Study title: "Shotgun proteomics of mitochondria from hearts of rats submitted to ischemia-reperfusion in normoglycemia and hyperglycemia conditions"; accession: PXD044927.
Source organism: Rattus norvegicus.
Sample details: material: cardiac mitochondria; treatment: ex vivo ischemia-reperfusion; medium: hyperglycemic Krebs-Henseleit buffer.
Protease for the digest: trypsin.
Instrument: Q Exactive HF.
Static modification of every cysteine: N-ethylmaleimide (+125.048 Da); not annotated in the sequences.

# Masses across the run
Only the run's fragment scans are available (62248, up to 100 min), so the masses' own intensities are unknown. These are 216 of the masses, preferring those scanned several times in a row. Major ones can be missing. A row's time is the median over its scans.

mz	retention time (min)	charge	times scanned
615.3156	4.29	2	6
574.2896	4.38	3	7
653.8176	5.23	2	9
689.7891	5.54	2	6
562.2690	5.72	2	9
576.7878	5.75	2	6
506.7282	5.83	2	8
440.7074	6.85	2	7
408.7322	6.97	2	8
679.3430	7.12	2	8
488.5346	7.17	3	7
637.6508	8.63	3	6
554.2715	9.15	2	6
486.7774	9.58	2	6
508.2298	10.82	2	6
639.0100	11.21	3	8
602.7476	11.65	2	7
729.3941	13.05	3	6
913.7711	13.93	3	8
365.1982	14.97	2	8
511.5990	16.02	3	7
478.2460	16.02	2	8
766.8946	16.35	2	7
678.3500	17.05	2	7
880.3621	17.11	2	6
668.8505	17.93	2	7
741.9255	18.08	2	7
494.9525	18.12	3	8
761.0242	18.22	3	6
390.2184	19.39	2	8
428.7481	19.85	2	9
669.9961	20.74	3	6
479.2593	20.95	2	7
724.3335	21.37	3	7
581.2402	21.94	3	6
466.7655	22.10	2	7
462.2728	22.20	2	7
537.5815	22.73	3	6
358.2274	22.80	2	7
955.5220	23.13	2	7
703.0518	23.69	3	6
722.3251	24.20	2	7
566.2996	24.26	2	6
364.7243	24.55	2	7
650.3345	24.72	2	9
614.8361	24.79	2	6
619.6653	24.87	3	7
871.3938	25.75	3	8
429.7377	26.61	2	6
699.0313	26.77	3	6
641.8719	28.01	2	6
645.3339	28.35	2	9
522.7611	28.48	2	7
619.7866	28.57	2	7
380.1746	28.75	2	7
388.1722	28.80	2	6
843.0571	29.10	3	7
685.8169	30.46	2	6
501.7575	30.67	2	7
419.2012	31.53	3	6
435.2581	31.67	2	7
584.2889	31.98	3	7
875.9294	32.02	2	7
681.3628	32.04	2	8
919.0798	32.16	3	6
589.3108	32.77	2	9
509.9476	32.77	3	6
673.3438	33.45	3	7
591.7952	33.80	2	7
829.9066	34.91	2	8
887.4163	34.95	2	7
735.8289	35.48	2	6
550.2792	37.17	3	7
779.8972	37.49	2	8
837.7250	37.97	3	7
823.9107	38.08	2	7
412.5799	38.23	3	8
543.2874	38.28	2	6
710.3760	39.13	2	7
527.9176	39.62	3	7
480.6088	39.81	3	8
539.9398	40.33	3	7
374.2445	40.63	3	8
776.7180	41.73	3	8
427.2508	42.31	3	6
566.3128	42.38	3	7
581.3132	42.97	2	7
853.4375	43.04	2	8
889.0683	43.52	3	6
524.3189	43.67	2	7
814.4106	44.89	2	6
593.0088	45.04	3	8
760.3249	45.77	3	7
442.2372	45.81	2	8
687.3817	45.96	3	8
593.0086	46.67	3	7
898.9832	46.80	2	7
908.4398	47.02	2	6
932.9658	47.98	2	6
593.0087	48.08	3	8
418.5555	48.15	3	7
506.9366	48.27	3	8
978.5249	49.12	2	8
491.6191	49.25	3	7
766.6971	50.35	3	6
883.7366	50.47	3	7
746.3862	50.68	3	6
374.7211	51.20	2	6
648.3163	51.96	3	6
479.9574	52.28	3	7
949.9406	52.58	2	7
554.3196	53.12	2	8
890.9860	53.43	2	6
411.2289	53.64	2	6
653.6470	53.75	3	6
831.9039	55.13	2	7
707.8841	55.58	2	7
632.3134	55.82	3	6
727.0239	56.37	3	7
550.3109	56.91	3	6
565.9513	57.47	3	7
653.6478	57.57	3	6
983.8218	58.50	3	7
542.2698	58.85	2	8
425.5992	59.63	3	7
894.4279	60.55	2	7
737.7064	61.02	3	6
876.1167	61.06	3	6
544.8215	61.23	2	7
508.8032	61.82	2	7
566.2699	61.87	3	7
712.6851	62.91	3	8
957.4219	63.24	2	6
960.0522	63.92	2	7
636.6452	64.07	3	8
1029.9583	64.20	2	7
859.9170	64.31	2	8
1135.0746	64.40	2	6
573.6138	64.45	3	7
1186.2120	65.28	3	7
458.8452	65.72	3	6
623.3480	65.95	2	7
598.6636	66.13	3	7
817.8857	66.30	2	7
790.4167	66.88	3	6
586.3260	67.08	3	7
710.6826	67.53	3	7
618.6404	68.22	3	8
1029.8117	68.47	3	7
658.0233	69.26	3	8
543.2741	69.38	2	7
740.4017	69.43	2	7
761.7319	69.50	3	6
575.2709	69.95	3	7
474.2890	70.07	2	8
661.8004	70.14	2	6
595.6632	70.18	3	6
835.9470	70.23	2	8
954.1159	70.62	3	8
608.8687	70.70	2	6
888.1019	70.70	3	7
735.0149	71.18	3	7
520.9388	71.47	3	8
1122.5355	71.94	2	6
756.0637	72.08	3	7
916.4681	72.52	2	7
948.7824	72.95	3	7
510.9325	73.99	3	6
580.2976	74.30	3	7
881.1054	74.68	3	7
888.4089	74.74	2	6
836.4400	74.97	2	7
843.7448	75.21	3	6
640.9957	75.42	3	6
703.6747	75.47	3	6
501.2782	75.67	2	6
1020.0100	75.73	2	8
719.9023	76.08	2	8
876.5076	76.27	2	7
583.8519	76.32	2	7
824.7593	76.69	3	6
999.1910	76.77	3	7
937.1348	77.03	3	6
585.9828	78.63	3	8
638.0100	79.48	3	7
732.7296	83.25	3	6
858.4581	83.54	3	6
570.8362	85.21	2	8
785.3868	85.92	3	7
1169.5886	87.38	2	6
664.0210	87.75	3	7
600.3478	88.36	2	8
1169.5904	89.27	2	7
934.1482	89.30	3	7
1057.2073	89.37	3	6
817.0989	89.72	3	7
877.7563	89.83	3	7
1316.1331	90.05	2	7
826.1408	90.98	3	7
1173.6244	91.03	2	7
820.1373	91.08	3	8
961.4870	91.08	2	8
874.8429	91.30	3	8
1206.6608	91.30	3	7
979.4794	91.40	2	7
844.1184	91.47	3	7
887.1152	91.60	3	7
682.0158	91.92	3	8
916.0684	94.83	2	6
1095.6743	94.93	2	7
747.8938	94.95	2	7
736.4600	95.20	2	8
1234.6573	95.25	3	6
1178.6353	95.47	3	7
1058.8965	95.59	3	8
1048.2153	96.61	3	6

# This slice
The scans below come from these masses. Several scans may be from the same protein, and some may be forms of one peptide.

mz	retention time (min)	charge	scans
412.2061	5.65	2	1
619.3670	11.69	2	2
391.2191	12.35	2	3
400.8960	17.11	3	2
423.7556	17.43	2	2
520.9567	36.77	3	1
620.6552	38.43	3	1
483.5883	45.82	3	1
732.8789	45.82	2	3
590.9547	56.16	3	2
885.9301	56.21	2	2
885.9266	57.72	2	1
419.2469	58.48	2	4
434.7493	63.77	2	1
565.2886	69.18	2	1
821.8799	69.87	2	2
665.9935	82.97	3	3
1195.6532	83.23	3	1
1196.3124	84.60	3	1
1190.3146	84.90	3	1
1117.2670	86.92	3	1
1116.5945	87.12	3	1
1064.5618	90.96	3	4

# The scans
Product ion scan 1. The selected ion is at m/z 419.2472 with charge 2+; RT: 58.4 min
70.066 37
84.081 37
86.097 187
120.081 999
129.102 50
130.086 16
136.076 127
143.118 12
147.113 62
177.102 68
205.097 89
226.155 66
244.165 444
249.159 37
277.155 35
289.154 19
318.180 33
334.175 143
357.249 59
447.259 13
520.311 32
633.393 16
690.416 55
Potential peptides: {"FGLYLPK": 0.99}
Marked peaks: immonium F at 120.081, y2 at 244.165, immonium L/I at 86.097, internal GLY at 334.175, immonium Y at 136.076, b2 at 205.097, a2 at 177.102, y2-H2O at 226.155, y1 at 147.113, y3 at 357.249, y6 at 690.416, y1-H2O at 129.102, internal LY-CO at 249.159, immonium P at 70.066, immonium K-NH3 at 84.081, internal LY at 277.155, b3 at 318.180, y4 at 520.311, y5 at 633.393, y1-NH3 at 130.086, internal GLYL at 447.259

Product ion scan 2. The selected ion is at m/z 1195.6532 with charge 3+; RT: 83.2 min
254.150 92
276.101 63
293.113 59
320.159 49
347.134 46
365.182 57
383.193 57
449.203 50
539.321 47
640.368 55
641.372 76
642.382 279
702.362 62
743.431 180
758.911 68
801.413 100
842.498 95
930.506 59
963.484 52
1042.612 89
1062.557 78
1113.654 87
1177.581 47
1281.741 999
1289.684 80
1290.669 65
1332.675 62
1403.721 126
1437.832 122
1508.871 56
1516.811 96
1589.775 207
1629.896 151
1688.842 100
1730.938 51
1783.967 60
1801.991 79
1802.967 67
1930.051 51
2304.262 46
Potential peptides: {"LLLADENGHVGGINLLTAGAM(ox)AGVPAASLVTPADVIK": 0.90}
Marked peaks: y13 at 1281.741, y6 at 642.382, y7 at 743.431, b16 at 1629.896, b14 at 1403.721, y15 at 1437.832, b15 at 1516.811, y8 at 842.498, internal GVP at 254.150, y10 at 1042.612, y11 at 1113.654, b13 at 1289.684, b18 at 1801.991, b10 at 1062.557, y13^2 at 641.372, b15^2 at 758.911, internal GAM(ox) at 276.101, b14^2 at 702.362, y19 at 1783.967, internal PADV at 383.193, y16 at 1508.871, b9 at 963.484, b20 at 1930.051, b17 at 1730.938, internal PAASLV at 539.321

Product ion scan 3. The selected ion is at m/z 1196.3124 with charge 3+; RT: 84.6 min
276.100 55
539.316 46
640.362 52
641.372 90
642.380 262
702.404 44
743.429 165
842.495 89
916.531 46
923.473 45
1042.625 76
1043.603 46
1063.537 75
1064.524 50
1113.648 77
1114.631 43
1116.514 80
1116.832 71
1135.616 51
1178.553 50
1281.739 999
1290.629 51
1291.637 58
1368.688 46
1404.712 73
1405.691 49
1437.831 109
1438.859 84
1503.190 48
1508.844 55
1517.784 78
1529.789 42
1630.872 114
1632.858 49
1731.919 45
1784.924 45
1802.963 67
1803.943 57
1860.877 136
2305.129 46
Potential peptides: {"LLLADEN(deam)GHVGGINLLTAGAM(ox)AGVPAASLVTPADVIK as its M+1 isotope": 0.90}
Marked peaks: y13 at 1281.739, y6 at 642.380, y7 at 743.429, b16 at 1630.872, y15 at 1437.831, y13^2 at 641.372, y8 at 842.495, b15 at 1517.784, y11 at 1113.648, b10 at 1063.537, b14 at 1404.712, b18 at 1802.963, internal GAM(ox) at 276.100, internal PAASLV at 539.316, b17 at 1731.919

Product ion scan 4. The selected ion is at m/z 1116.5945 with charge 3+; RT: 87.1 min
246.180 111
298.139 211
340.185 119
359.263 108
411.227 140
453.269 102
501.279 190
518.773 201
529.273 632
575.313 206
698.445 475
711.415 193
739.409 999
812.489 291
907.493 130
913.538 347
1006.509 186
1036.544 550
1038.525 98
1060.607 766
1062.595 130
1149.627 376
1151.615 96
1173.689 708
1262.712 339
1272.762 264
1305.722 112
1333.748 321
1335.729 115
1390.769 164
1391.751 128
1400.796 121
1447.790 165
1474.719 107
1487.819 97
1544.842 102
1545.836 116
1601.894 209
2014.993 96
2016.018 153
Potential peptides: {"RDGSIPLPAEILAGGCAGGSQVIFTNPLEIVK": 0.99}
Marked peaks: b7 at 739.409, y9 at 1060.607, y10 at 1173.689, b5 at 529.273, b10 at 1036.544, y6 at 698.445, b11 at 1149.627, y8 at 913.538, b12 at 1262.712, b13 at 1333.748, y7 at 812.489, y11 at 1272.762, internal PAE at 298.139, y15 at 1601.894, b11^2 at 575.313, b10^2 at 518.773, a7 at 711.415, a5 at 501.279, b15 at 1447.790, b14 at 1390.769, internal LPAE at 411.227, b9 at 907.493, y12 at 1400.796, internal PLE at 340.185, y2 at 246.180, y3 at 359.263, internal PLEI at 453.269, b21^2 at 1038.525

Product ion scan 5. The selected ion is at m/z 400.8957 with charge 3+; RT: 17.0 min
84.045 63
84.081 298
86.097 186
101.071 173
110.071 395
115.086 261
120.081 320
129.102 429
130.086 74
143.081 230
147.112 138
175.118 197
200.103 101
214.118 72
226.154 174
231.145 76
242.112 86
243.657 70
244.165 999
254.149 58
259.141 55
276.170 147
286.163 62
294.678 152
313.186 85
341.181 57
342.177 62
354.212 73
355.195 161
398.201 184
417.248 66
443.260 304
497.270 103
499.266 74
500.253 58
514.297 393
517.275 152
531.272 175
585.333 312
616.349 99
Potential peptides: {"FKSPGVAAAQPK": 0.99}
Marked peaks: y2 at 244.165, y1-H2O at 129.102, y5 at 514.297, immonium F at 120.081, y6 at 585.333, y4 at 443.260, immonium K-NH3 at 84.081, internal AA-CO at 115.086, internal AA at 143.081, y2-H2O at 226.154, immonium Q at 101.071, y3-NH3 at 355.195, b5 at 517.275, b2 at 276.170, y1 at 147.112, y5-NH3 at 497.270, internal AQ at 200.103, b6 at 616.349, internal SPG at 242.112, internal KSP at 313.186, y1-NH3 at 130.086, b5-H2O at 499.266, y3-H2O at 354.212, internal AAA at 214.118, immonium Q-NH3 at 84.045, internal AAAQ at 342.177, internal PGV at 254.149, b5-NH3 at 500.253, internal SPGV at 341.181, b5^2 at 259.141

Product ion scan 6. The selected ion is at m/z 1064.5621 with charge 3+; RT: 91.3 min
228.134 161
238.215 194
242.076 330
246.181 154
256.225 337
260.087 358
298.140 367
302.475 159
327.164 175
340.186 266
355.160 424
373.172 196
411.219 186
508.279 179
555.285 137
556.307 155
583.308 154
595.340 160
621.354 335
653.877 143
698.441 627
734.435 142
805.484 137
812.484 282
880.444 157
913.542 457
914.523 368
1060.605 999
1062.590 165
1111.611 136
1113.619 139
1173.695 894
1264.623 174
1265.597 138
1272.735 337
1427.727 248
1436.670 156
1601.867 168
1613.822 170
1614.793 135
Relative to scan 4, this peptide measures about 156.10 Da lighter. The peaks in common include that scan's y2, y6, y7, y8, y9, y10, y11 and y15. Shifted by that mass: that scan's b5 to 373.172 (b4 here), b7 to 583.308 (b6 here), b10 to 880.444 (b9 here).
Potential peptides: {"DGSIPLPAEILAGGCAGGSQVIFTNPLEIVK": 0.90}
Marked peaks: y9 at 1060.605, y10 at 1173.695, y6 at 698.441, y8 at 913.542, b4-H2O at 355.160, internal PAE at 298.140, b3 at 260.087, y11 at 1272.735, b3-H2O at 242.076, y7 at 812.484, internal PLE at 340.186, b4 at 373.172, internal PLPAE at 508.279, y15 at 1601.867, internal QV at 228.134, internal PAEILA at 595.340, b9 at 880.444, y2 at 246.181, b6 at 583.308

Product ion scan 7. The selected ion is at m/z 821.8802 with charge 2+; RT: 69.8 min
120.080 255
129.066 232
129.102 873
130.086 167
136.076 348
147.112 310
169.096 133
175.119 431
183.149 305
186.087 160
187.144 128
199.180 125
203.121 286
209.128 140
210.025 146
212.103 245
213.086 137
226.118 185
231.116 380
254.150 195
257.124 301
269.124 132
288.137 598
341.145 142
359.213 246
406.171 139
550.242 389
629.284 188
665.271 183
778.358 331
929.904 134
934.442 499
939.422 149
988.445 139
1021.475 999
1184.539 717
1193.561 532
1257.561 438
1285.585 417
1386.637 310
Potential peptides: {"AGQTTYSGVIDCFR": 0.99}
Marked peaks: y8 at 1021.475, y9 at 1184.539, y7 at 934.442, y1 at 175.119, y10 at 1285.585, y3 at 550.242, immonium Y at 136.076, y5 at 778.358, y11 at 1386.637, b3 at 257.124, immonium F at 120.080, b2 at 129.066, y4 at 665.271, internal GQ at 186.087, b4-NH3 at 341.145

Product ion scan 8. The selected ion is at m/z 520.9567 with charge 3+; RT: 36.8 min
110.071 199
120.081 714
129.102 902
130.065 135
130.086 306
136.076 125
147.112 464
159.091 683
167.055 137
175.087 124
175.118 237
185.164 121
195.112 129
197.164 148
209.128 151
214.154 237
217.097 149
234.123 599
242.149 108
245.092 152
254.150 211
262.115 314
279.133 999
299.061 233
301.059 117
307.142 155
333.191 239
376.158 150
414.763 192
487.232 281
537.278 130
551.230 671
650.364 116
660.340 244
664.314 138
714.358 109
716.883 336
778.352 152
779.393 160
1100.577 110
Potential peptides: {"KILREEGPSAFWK": 0.90}
Marked peaks: y1-H2O at 129.102, immonium F at 120.081, immonium W at 159.091, y1 at 147.112, y12^2 at 716.883, y1-NH3 at 130.086, y11^2 at 660.340, y2 at 333.191

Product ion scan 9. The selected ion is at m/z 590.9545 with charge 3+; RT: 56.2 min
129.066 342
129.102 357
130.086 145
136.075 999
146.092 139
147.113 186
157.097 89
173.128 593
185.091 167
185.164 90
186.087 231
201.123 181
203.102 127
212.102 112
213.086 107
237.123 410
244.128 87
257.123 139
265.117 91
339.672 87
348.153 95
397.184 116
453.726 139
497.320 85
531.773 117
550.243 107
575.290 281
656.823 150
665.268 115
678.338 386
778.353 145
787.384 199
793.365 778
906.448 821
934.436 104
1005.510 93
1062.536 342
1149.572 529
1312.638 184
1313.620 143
Against scan 7, the neutral mass is about 128.10 Da heavier. Shared peaks include that scan's b2 and b3. Moved by the same mass: scan 7's y3 to 678.338 (y4 here), y4 to 793.365 (y5 here), y5 to 906.448 (y6 here), y7 to 1062.536 (y8 here), y8 to 1149.572 (y9 here).
Potential peptides: {"AGQTTYSGVIDCFRK": 0.99}
Marked peaks: immonium Y at 136.075, y6 at 906.448, y5 at 793.365, y9 at 1149.572, internal TY-CO at 237.123, y4 at 678.338, y1-H2O at 129.102, b2 at 129.066, y8 at 1062.536, y9^2 at 575.290, internal GQ at 186.087, y1 at 147.113, y10 at 1312.638, internal TT-H2O at 185.091, y10^2 at 656.823, y1-NH3 at 130.086, b3 at 257.123, y6^2 at 453.726, internal TT at 203.102, y8^2 at 531.773, y5^2 at 397.184, y7 at 1005.510, internal TY at 265.117, internal GV at 157.097, internal SGV at 244.128, y4^2 at 339.672

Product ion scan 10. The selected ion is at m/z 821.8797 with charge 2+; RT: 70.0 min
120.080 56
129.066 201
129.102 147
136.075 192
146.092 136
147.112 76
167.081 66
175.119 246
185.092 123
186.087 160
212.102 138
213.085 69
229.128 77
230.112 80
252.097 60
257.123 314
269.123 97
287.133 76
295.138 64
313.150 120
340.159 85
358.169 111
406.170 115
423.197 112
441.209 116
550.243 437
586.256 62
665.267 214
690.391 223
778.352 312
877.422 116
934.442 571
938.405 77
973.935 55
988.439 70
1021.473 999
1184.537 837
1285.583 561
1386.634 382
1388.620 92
Same precursor as scan 7 and at about the same time. Shared peaks include that scan's y3, y4, y5, y7, y8, y9, y10 and y11.
Potential peptides: {"AGQTTYSGVIDCFR": 0.99}
Marked peaks: y8 at 1021.473, y9 at 1184.537, y7 at 934.442, y10 at 1285.583, y3 at 550.243, y11 at 1386.634, b3 at 257.123, y5 at 778.352, y1 at 175.119, y4 at 665.267, b2 at 129.066, immonium Y at 136.075, internal GQ at 186.087, internal QT-H2O at 212.102, y6 at 877.422, b5-H2O at 441.209, b4 at 358.169, internal GQT-H2O at 269.123, b4-H2O at 340.159, internal QT at 230.112, a3 at 229.128, internal GQT at 287.133, immonium F at 120.080

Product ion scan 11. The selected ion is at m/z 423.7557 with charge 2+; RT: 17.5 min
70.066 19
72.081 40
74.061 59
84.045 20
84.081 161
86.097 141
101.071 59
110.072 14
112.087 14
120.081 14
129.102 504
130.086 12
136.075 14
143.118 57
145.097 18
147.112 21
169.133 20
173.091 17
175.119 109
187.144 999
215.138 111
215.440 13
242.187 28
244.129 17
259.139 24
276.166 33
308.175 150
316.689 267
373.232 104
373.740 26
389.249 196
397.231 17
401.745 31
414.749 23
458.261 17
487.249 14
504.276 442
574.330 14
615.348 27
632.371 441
Potential peptides: {"TIVGSKNK": 0.30, "TLIERSK": 0.15}
The fragments do not clearly separate these candidates.
Marked peaks (first sequence): a2 at 187.144, y1-H2O at 129.102, y6 at 632.371, y6^2 at 316.689, y3 at 389.249, immonium K-NH3 at 84.081, y6-NH3^2 at 308.175, immonium L/I at 86.097, b2 at 215.138, y7^2 at 373.232, a1 at 74.061, immonium V at 72.081, y6-NH3 at 615.348, parent-H2O^2 at 414.749, y1 at 147.112, y2-NH3 at 244.129, b5 at 458.261, y1-NH3 at 130.086

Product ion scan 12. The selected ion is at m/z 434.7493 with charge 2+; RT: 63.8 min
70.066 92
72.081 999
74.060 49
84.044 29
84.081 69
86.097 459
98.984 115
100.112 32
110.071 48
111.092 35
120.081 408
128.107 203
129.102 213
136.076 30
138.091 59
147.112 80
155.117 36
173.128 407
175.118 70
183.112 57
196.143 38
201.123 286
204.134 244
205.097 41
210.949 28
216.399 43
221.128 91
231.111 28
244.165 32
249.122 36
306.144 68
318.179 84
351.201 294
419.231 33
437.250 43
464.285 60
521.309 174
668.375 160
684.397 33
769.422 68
Potential peptides: {"VTFGLFGK": 0.99}
Marked peaks: immonium V at 72.081, immonium L/I at 86.097, immonium F at 120.081, a2 at 173.128, y3 at 351.201, b2 at 201.123, y2 at 204.134, y1-H2O at 129.102, y5 at 521.309, y6 at 668.375, internal TF-CO at 221.128, internal FGL at 318.179, y1 at 147.112, immonium K-NH3 at 84.081, internal TFG at 306.144, y7 at 769.422, y4 at 464.285, b2-H2O at 183.112, immonium T at 74.060, internal FG at 205.097, internal TF at 249.122, internal TF-H2O at 231.111

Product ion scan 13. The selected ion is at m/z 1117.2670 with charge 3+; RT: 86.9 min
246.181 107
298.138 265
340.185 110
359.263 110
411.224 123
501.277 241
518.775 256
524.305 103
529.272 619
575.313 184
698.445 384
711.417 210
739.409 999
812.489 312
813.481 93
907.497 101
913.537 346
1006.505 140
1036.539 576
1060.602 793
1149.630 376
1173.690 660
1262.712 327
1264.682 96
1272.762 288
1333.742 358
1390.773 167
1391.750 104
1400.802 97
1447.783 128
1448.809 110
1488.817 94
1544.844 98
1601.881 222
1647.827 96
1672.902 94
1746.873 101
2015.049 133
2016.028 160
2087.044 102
Potential peptides: {"RDGSIPLPAEILAGGCAGGSQVIFTNPLEIVK as its M+2 isotope": 0.99}
Marked peaks: b7 at 739.409, y9 at 1060.602, y10 at 1173.690, b5 at 529.272, b10 at 1036.539, y6 at 698.445, b11 at 1149.630, b13 at 1333.742, y8 at 913.537, b12 at 1262.712, y7 at 812.489, y11 at 1272.762, internal PAE at 298.138, b10^2 at 518.775, a5 at 501.277, y15 at 1601.881, a7 at 711.417, b11^2 at 575.313, b14 at 1390.773, y19 at 2015.049, b15 at 1447.783, internal LPAE at 411.224, y3 at 359.263, internal PLE at 340.185, y2 at 246.181, internal PAEIL at 524.305, b9 at 907.497, b17 at 1746.873, y14 at 1544.844, y12 at 1400.802, y16 at 1672.902

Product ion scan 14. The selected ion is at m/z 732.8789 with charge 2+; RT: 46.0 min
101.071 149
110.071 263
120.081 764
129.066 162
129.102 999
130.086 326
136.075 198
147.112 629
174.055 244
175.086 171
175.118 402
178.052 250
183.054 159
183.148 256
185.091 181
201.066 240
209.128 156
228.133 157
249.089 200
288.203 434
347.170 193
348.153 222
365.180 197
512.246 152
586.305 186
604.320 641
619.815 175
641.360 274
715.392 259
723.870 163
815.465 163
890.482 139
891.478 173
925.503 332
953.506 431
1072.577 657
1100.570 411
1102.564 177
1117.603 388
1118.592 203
Potential peptides: {"ILREEGPSAFW(diox)K": 0.40}
Marked peaks: y1-H2O at 129.102, immonium F at 120.081, a10 at 1072.577, y1 at 147.112, b9 at 953.506, b10 at 1100.570, a9 at 925.503, y1-NH3 at 130.086, b5 at 641.360, y2-NH3 at 348.153, y2 at 365.180, y2-H2O at 347.170, parent-H2O^2 at 723.870, y3 at 512.246

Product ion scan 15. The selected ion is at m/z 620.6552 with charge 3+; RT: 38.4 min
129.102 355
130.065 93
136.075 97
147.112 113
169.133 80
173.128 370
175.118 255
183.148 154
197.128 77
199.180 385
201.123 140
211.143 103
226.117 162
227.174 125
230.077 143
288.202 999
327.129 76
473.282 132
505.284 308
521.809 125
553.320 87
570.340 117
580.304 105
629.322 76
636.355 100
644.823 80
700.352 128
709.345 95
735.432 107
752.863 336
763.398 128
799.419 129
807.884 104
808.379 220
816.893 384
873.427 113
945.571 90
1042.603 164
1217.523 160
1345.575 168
Potential peptides: {"LLQSEESSSRLPEDIR as its M+1 isotope": 0.99}
Marked peaks: y2 at 288.202, a2 at 199.180, y14^2 at 816.893, y13^2 at 752.863, y1 at 175.118, y14-NH3^2 at 808.379, internal LP-CO at 183.148, b6 at 700.352, b2 at 227.174, y15^2 at 873.427, y10^2 at 580.304, y14-H2O^2 at 807.884, internal LP at 211.143, y12^2 at 709.345, y11^2 at 644.823, y5 at 629.322

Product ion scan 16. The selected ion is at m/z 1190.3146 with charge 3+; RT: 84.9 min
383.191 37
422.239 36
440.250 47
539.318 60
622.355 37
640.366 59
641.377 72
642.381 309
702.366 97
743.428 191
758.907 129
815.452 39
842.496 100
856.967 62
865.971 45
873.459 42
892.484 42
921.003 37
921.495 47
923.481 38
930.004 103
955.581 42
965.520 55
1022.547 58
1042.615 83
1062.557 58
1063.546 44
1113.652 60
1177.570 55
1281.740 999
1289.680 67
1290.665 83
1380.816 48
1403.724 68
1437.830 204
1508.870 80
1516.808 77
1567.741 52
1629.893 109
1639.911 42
Relative to scan 2, this peptide measures about 16.02 Da lighter. Shared peaks include scan 2's y7, y8, y10, y11, y13, y13^2, y15 and y16.
Potential peptides: {"LLLADENGHVGGINLLTAGAMAGVPAASLVTPADVIK": 0.98}
Marked peaks: y13 at 1281.740, y6 at 642.381, y15 at 1437.830, y7 at 743.428, b15^2 at 758.907, b16 at 1629.893, b19^2 at 930.004, y8 at 842.496, b14^2 at 702.366, y10 at 1042.615, y16 at 1508.870, b15 at 1516.808, y13^2 at 641.377, b14 at 1403.724, b13 at 1289.680, b17-H2O^2 at 856.967, internal PAASLV at 539.318, y11 at 1113.652, b10 at 1062.557, b20^2 at 965.520, y14 at 1380.816, b19-NH3^2 at 921.495, internal PAASL at 440.250, b17^2 at 865.971, y9 at 955.581, b18-H2O^2 at 892.484, y17 at 1639.911, b16^2 at 815.452, internal PADV at 383.191, b19-H2O^2 at 921.003

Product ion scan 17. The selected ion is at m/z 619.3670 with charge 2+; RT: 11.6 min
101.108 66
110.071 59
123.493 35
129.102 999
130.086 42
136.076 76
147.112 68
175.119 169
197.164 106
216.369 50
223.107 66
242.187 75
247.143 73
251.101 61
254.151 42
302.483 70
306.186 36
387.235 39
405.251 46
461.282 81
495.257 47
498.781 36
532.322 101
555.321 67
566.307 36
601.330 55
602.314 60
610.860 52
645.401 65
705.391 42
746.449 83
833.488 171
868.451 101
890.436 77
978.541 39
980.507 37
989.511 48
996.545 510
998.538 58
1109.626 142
Potential peptides: {"KIYSTLAGTRK": 0.99}
Marked peaks: y1-H2O at 129.102, y9 at 996.545, y8 at 833.488, y10 at 1109.626, y5 at 532.322, y7 at 746.449, y4 at 461.282, immonium Y at 136.076, b2 at 242.187, y1 at 147.112, y10^2 at 555.321, internal YS-CO at 223.107, a1 at 101.108, y6 at 645.401, internal YS at 251.101, parent-NH3^2 at 610.860, b3 at 405.251, y1-NH3 at 130.086, b3-H2O at 387.235, y9-H2O at 978.541, y9^2 at 498.781

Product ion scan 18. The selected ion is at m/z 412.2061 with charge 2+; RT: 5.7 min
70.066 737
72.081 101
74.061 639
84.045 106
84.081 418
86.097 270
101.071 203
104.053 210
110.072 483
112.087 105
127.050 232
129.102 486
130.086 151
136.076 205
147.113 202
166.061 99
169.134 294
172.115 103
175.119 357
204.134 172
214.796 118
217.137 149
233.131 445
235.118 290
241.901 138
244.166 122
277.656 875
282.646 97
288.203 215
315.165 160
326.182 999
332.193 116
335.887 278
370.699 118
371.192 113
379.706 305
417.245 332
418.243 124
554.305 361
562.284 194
Potential peptides: {"GDPHELR": 0.98}
Marked peaks: y5^2 at 326.182, y4^2 at 277.656, immonium P at 70.066, immonium H at 110.072, y4 at 554.305, y1 at 175.119, y3 at 417.245, internal PH at 235.118, immonium L/I at 86.097, y2 at 288.203, immonium E-H2O at 84.045, immonium R-NH3 at 112.087

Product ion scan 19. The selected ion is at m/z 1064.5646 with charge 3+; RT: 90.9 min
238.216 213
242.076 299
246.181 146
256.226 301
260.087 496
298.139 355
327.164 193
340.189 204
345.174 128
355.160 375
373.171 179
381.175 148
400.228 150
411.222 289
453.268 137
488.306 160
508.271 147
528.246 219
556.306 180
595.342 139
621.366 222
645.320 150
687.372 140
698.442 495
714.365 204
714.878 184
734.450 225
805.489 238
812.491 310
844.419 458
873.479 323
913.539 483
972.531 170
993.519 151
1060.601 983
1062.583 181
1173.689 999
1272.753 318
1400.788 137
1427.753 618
Same precursor as scan 6 and at about the same time. Recurring here: that scan's b4, y2, y6, y7, y8, y9, y10 and y11.
Potential peptides: {"DGSIPLPAEILAGGCAGGSQVIFTNPLEIVK": 0.90}
Marked peaks: y10 at 1173.689, y9 at 1060.601, b3 at 260.087, y6 at 698.442, y8 at 913.539, b4-H2O at 355.160, internal PAE at 298.139, y11 at 1272.753, y7 at 812.491, b3-H2O at 242.076, internal LPAE at 411.222, internal PLE at 340.189, b4 at 373.171, y4 at 488.306, b10 at 993.519, internal PLPAE at 508.271, y2 at 246.181, internal PAEILA at 595.342, internal PLEI at 453.268, a4 at 345.174

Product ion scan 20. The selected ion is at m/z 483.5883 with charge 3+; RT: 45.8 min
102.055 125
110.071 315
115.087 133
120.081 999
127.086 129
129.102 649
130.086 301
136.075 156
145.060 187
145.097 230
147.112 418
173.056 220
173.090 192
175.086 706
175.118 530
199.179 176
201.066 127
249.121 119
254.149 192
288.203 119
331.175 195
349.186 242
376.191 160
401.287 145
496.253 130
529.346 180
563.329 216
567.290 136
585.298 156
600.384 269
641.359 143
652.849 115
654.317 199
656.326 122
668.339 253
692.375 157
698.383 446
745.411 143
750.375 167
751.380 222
Potential peptides: {"ILREEGPSAFW(ox)K": 0.90}
Marked peaks: immonium F at 120.081, y1-H2O at 129.102, b6 at 698.383, y1 at 147.112, y1-NH3 at 130.086, y11^2 at 668.339, y2 at 349.186, y6 at 751.380, y5 at 654.317, y2-H2O at 331.175, a2 at 199.179, y6^2 at 376.191, b5 at 641.359, y4 at 567.290, y3 at 496.253, immonium E at 102.055

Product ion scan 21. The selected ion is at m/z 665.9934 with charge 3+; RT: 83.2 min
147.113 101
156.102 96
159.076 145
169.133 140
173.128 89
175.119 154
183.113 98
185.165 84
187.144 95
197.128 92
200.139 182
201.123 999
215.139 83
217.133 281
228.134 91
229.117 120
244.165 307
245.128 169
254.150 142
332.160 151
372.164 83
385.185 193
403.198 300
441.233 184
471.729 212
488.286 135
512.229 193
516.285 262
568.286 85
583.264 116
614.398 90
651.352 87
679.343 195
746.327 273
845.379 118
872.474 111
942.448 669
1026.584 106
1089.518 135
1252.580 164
Potential peptides: {"DIPFSAIYFPVYAHCK": 0.99}
Marked peaks: a2 at 201.123, y7 at 942.448, internal PFSA at 403.198, internal PF-CO at 217.133, y5 at 746.327, y7^2 at 471.729, internal PFSAIY at 679.343, y3 at 512.229, internal PF at 245.128, y9 at 1252.580, internal PFS at 332.160, internal SA at 159.076, internal PV-CO at 169.133, y8 at 1089.518, b2 at 229.117, y4 at 583.264, y1 at 147.113, internal PV at 197.128, internal PVYAH at 568.286, internal YAH at 372.164

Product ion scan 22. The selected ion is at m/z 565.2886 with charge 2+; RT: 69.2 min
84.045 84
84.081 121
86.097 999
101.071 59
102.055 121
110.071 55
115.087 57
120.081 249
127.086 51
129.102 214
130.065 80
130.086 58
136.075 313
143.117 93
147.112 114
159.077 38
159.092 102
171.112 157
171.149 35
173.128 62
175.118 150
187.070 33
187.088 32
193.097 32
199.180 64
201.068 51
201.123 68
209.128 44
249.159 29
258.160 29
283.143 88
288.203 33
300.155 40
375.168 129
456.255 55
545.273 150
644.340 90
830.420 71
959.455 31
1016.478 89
Potential peptides: {"LGEWVGLCK": 0.99}
Marked peaks: immonium L/I at 86.097, y1-H2O at 129.102, b2 at 171.112, y4 at 545.273, y2 at 375.168, immonium K-NH3 at 84.081, immonium E at 102.055, y1 at 147.112, immonium W at 159.092, a2 at 143.117, y5 at 644.340, y8 at 1016.478, immonium E-H2O at 84.045, y6 at 830.420, y1-NH3 at 130.086, internal WVGL at 456.255, b3 at 300.155, internal GE-CO at 159.077, internal GE at 187.070, y7 at 959.455

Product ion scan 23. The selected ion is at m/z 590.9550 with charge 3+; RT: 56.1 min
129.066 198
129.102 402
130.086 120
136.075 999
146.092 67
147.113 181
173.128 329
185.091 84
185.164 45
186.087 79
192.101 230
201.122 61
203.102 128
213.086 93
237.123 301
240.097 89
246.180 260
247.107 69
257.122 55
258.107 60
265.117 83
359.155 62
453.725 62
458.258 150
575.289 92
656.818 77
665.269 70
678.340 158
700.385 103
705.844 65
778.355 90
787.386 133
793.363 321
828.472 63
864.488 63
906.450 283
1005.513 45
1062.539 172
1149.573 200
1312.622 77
The same precursor as scan 9 and at about the same time. The peaks in common include scan 9's y6, y6^2, y7, y8, y9, y9^2, y10 and y10^2.
Potential peptides: {"AGQTTYSGVIDCFRK": 0.99}
Marked peaks: immonium Y at 136.075, y1-H2O at 129.102, y5 at 793.363, internal TY-CO at 237.123, y6 at 906.450, y9 at 1149.573, b2 at 129.066, y1 at 147.113, y8 at 1062.539, y4 at 678.340, internal TT at 203.102, y1-NH3 at 130.086, y9^2 at 575.289, b3-NH3 at 240.097, internal TT-H2O at 185.091, internal TY at 265.117, internal GQ at 186.087, y10^2 at 656.818, y10 at 1312.622, internal TY-H2O at 247.107, y6^2 at 453.725, b3 at 257.122, y7 at 1005.513

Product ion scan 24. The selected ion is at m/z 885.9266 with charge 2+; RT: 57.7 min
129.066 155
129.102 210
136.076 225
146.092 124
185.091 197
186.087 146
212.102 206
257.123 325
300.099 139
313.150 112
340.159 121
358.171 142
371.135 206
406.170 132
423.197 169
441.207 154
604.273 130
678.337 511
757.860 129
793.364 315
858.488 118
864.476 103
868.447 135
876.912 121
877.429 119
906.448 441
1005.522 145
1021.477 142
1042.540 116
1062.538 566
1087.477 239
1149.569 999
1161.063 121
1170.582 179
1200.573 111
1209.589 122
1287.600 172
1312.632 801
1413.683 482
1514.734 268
The same neutral mass as scan 9, at another charge. The peaks in common include that scan's b3, y4, y5, y6, y7, y8, y9 and y10.
Potential peptides: {"AGQTTYSGVIDCFRK": 0.99}
Marked peaks: y9 at 1149.569, y10 at 1312.632, y8 at 1062.538, y4 at 678.337, y11 at 1413.683, y6 at 906.448, b3 at 257.123, y5 at 793.364, y12 at 1514.734, immonium Y at 136.076, y1-H2O at 129.102, b2 at 129.066, b5-H2O at 441.207, internal GQ at 186.087, y7 at 1005.522, b4 at 358.171, b6-H2O at 604.273, y12^2 at 757.860, parent-H2O^2 at 876.912, b4-H2O at 340.159

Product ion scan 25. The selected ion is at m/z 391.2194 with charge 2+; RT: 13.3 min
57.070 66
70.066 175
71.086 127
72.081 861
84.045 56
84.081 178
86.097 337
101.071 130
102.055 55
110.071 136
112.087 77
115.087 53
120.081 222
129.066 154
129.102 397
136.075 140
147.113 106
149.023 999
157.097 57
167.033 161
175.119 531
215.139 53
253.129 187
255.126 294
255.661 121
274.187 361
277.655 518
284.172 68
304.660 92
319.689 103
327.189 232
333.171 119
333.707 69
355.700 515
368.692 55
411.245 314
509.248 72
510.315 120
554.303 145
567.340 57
Potential peptides: {"QPPGAGVR": 0.40, "QVNGVHK": 0.10}
The fragments do not clearly separate these candidates.
Marked peaks (first sequence): immonium V at 72.081, y1 at 175.119, y2 at 274.187, y7^2 at 327.189, immonium P at 70.066, a1 at 101.071, immonium R-NH3 at 112.087, immonium Q-NH3 at 84.045

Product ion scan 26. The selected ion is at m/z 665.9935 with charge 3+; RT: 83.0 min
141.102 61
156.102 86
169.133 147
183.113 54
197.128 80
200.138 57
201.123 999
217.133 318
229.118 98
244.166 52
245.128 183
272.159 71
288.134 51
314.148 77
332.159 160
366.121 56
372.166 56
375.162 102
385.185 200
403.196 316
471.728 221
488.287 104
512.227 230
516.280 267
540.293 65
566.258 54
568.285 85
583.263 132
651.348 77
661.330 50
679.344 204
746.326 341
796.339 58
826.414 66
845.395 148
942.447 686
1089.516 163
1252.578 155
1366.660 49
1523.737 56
Same precursor as scan 21 and at about the same time. The peaks in common include scan 21's b2, y3, y4, y5, y7, y7^2, y8 and y9.
Potential peptides: {"DIPFSAIYFPVYAHCK": 0.99}
Marked peaks: a2 at 201.123, y7 at 942.447, y5 at 746.326, internal PF-CO at 217.133, internal PFSA at 403.196, internal PFSAI at 516.280, y3 at 512.227, y7^2 at 471.728, internal PFSAIY at 679.344, internal PF at 245.128, y8 at 1089.516, internal PFS at 332.159, y9 at 1252.578, y6 at 845.395, internal PV-CO at 169.133, y4 at 583.263, b2 at 229.118, internal PVYAH at 568.285, internal PV at 197.128, internal PFS-H2O at 314.148, internal SAI at 272.159, internal PVYAHC at 796.339, internal HC at 366.121, y12 at 1523.737, internal YAH at 372.166

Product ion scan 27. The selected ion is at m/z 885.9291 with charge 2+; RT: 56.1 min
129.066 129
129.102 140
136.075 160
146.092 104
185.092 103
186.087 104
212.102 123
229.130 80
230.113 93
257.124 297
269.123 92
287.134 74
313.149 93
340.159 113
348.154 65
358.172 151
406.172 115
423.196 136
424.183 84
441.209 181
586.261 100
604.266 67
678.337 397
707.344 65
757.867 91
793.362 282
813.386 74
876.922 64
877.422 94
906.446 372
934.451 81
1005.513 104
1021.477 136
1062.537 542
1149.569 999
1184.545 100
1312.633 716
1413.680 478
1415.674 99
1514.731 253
Same neutral mass as scan 23, in a different charge state and at about the same time. Shared peaks include that scan's b3, y4, y5, y6, y7, y8, y9 and y10.
Potential peptides: {"AGQTTYSGVIDCFRK": 0.99}
Marked peaks: y9 at 1149.569, y10 at 1312.633, y8 at 1062.537, y11 at 1413.680, y4 at 678.337, y6 at 906.446, b3 at 257.124, y5 at 793.362, y12 at 1514.731, b5-H2O at 441.209, immonium Y at 136.075, b4 at 358.172, y1-H2O at 129.102, b2 at 129.066, internal QT-H2O at 212.102, b4-H2O at 340.159, y7 at 1005.513, internal GQ at 186.087, parent-H2O^2 iso1 at 877.422, internal QT at 230.113, internal GQT-H2O at 269.123, y12^2 at 757.867, a3 at 229.130, y13-NH3^2 at 813.386, internal GQT at 287.134, b6-H2O at 604.266, y11^2 at 707.344, parent-H2O^2 at 876.922

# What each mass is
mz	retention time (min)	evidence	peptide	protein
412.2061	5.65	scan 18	GDPHELR	Slc25a12 (or a close relative)
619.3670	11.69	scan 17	KIYSTLAGTRK	Slc25a12
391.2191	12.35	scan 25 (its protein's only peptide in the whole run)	QPPGAGVR (only a guess)	Vwa3b, if the peptide is right (rests on one peptide)
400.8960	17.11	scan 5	FKSPGVAAAQPK	Slc25a12
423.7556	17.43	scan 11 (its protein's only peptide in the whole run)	TIVGSKNK (only a guess)	Abi3bp, if the peptide is right (rests on one peptide)
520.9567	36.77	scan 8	KILREEGPSAFWK	Slc25a12
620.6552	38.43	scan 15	LLQSEESSSRLPEDIR as its M+1 isotope	Ckap4
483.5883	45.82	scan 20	ILREEGPSAFW(ox)K	Slc25a12
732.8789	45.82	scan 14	ILREEGPSAFW(diox)K (only a guess)	Slc25a12, if the peptide is right
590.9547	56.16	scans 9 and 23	AGQTTYSGVIDCFRK	Slc25a12
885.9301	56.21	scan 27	AGQTTYSGVIDCFRK	Slc25a12
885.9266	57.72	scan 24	AGQTTYSGVIDCFRK	Slc25a12
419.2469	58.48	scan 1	FGLYLPK	Slc25a12
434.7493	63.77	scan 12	VTFGLFGK	Ppib
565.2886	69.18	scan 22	LGEWVGLCK	Rps12
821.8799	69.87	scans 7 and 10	AGQTTYSGVIDCFR	Slc25a12
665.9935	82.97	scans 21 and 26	DIPFSAIYFPVYAHCK	Slc25a12
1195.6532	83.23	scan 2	LLLADENGHVGGINLLTAGAM(ox)AGVPAASLVTPADVIK	Slc25a12
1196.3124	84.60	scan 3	LLLADEN(deam)GHVGGINLLTAGAM(ox)AGVPAASLVTPADVIK as its M+1 isotope	Slc25a12
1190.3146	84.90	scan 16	LLLADENGHVGGINLLTAGAMAGVPAASLVTPADVIK	Slc25a12
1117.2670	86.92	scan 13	RDGSIPLPAEILAGGCAGGSQVIFTNPLEIVK as its M+2 isotope	Slc25a12
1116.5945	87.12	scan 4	RDGSIPLPAEILAGGCAGGSQVIFTNPLEIVK	Slc25a12
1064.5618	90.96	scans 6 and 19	DGSIPLPAEILAGGCAGGSQVIFTNPLEIVK	Slc25a12

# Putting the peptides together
- Scans 1, 2, 3, 4, 5, 6, 7, 8, 9, 10, 13, 16, 17, 18, 19, 20, 21, 23, 24, 26 and 27: 12 peptides of Electrogenic aspartate/glutamate antiporter SLC25A12, mitochondrial (Slc25a12, F1LX07). These scans cover residues 11-17, 234-244, 419-450, 490-542, 551-577 and 652-670 of its 676 residues. 1 of the peptides could also come from a close relative. Scan 14 may belong here too.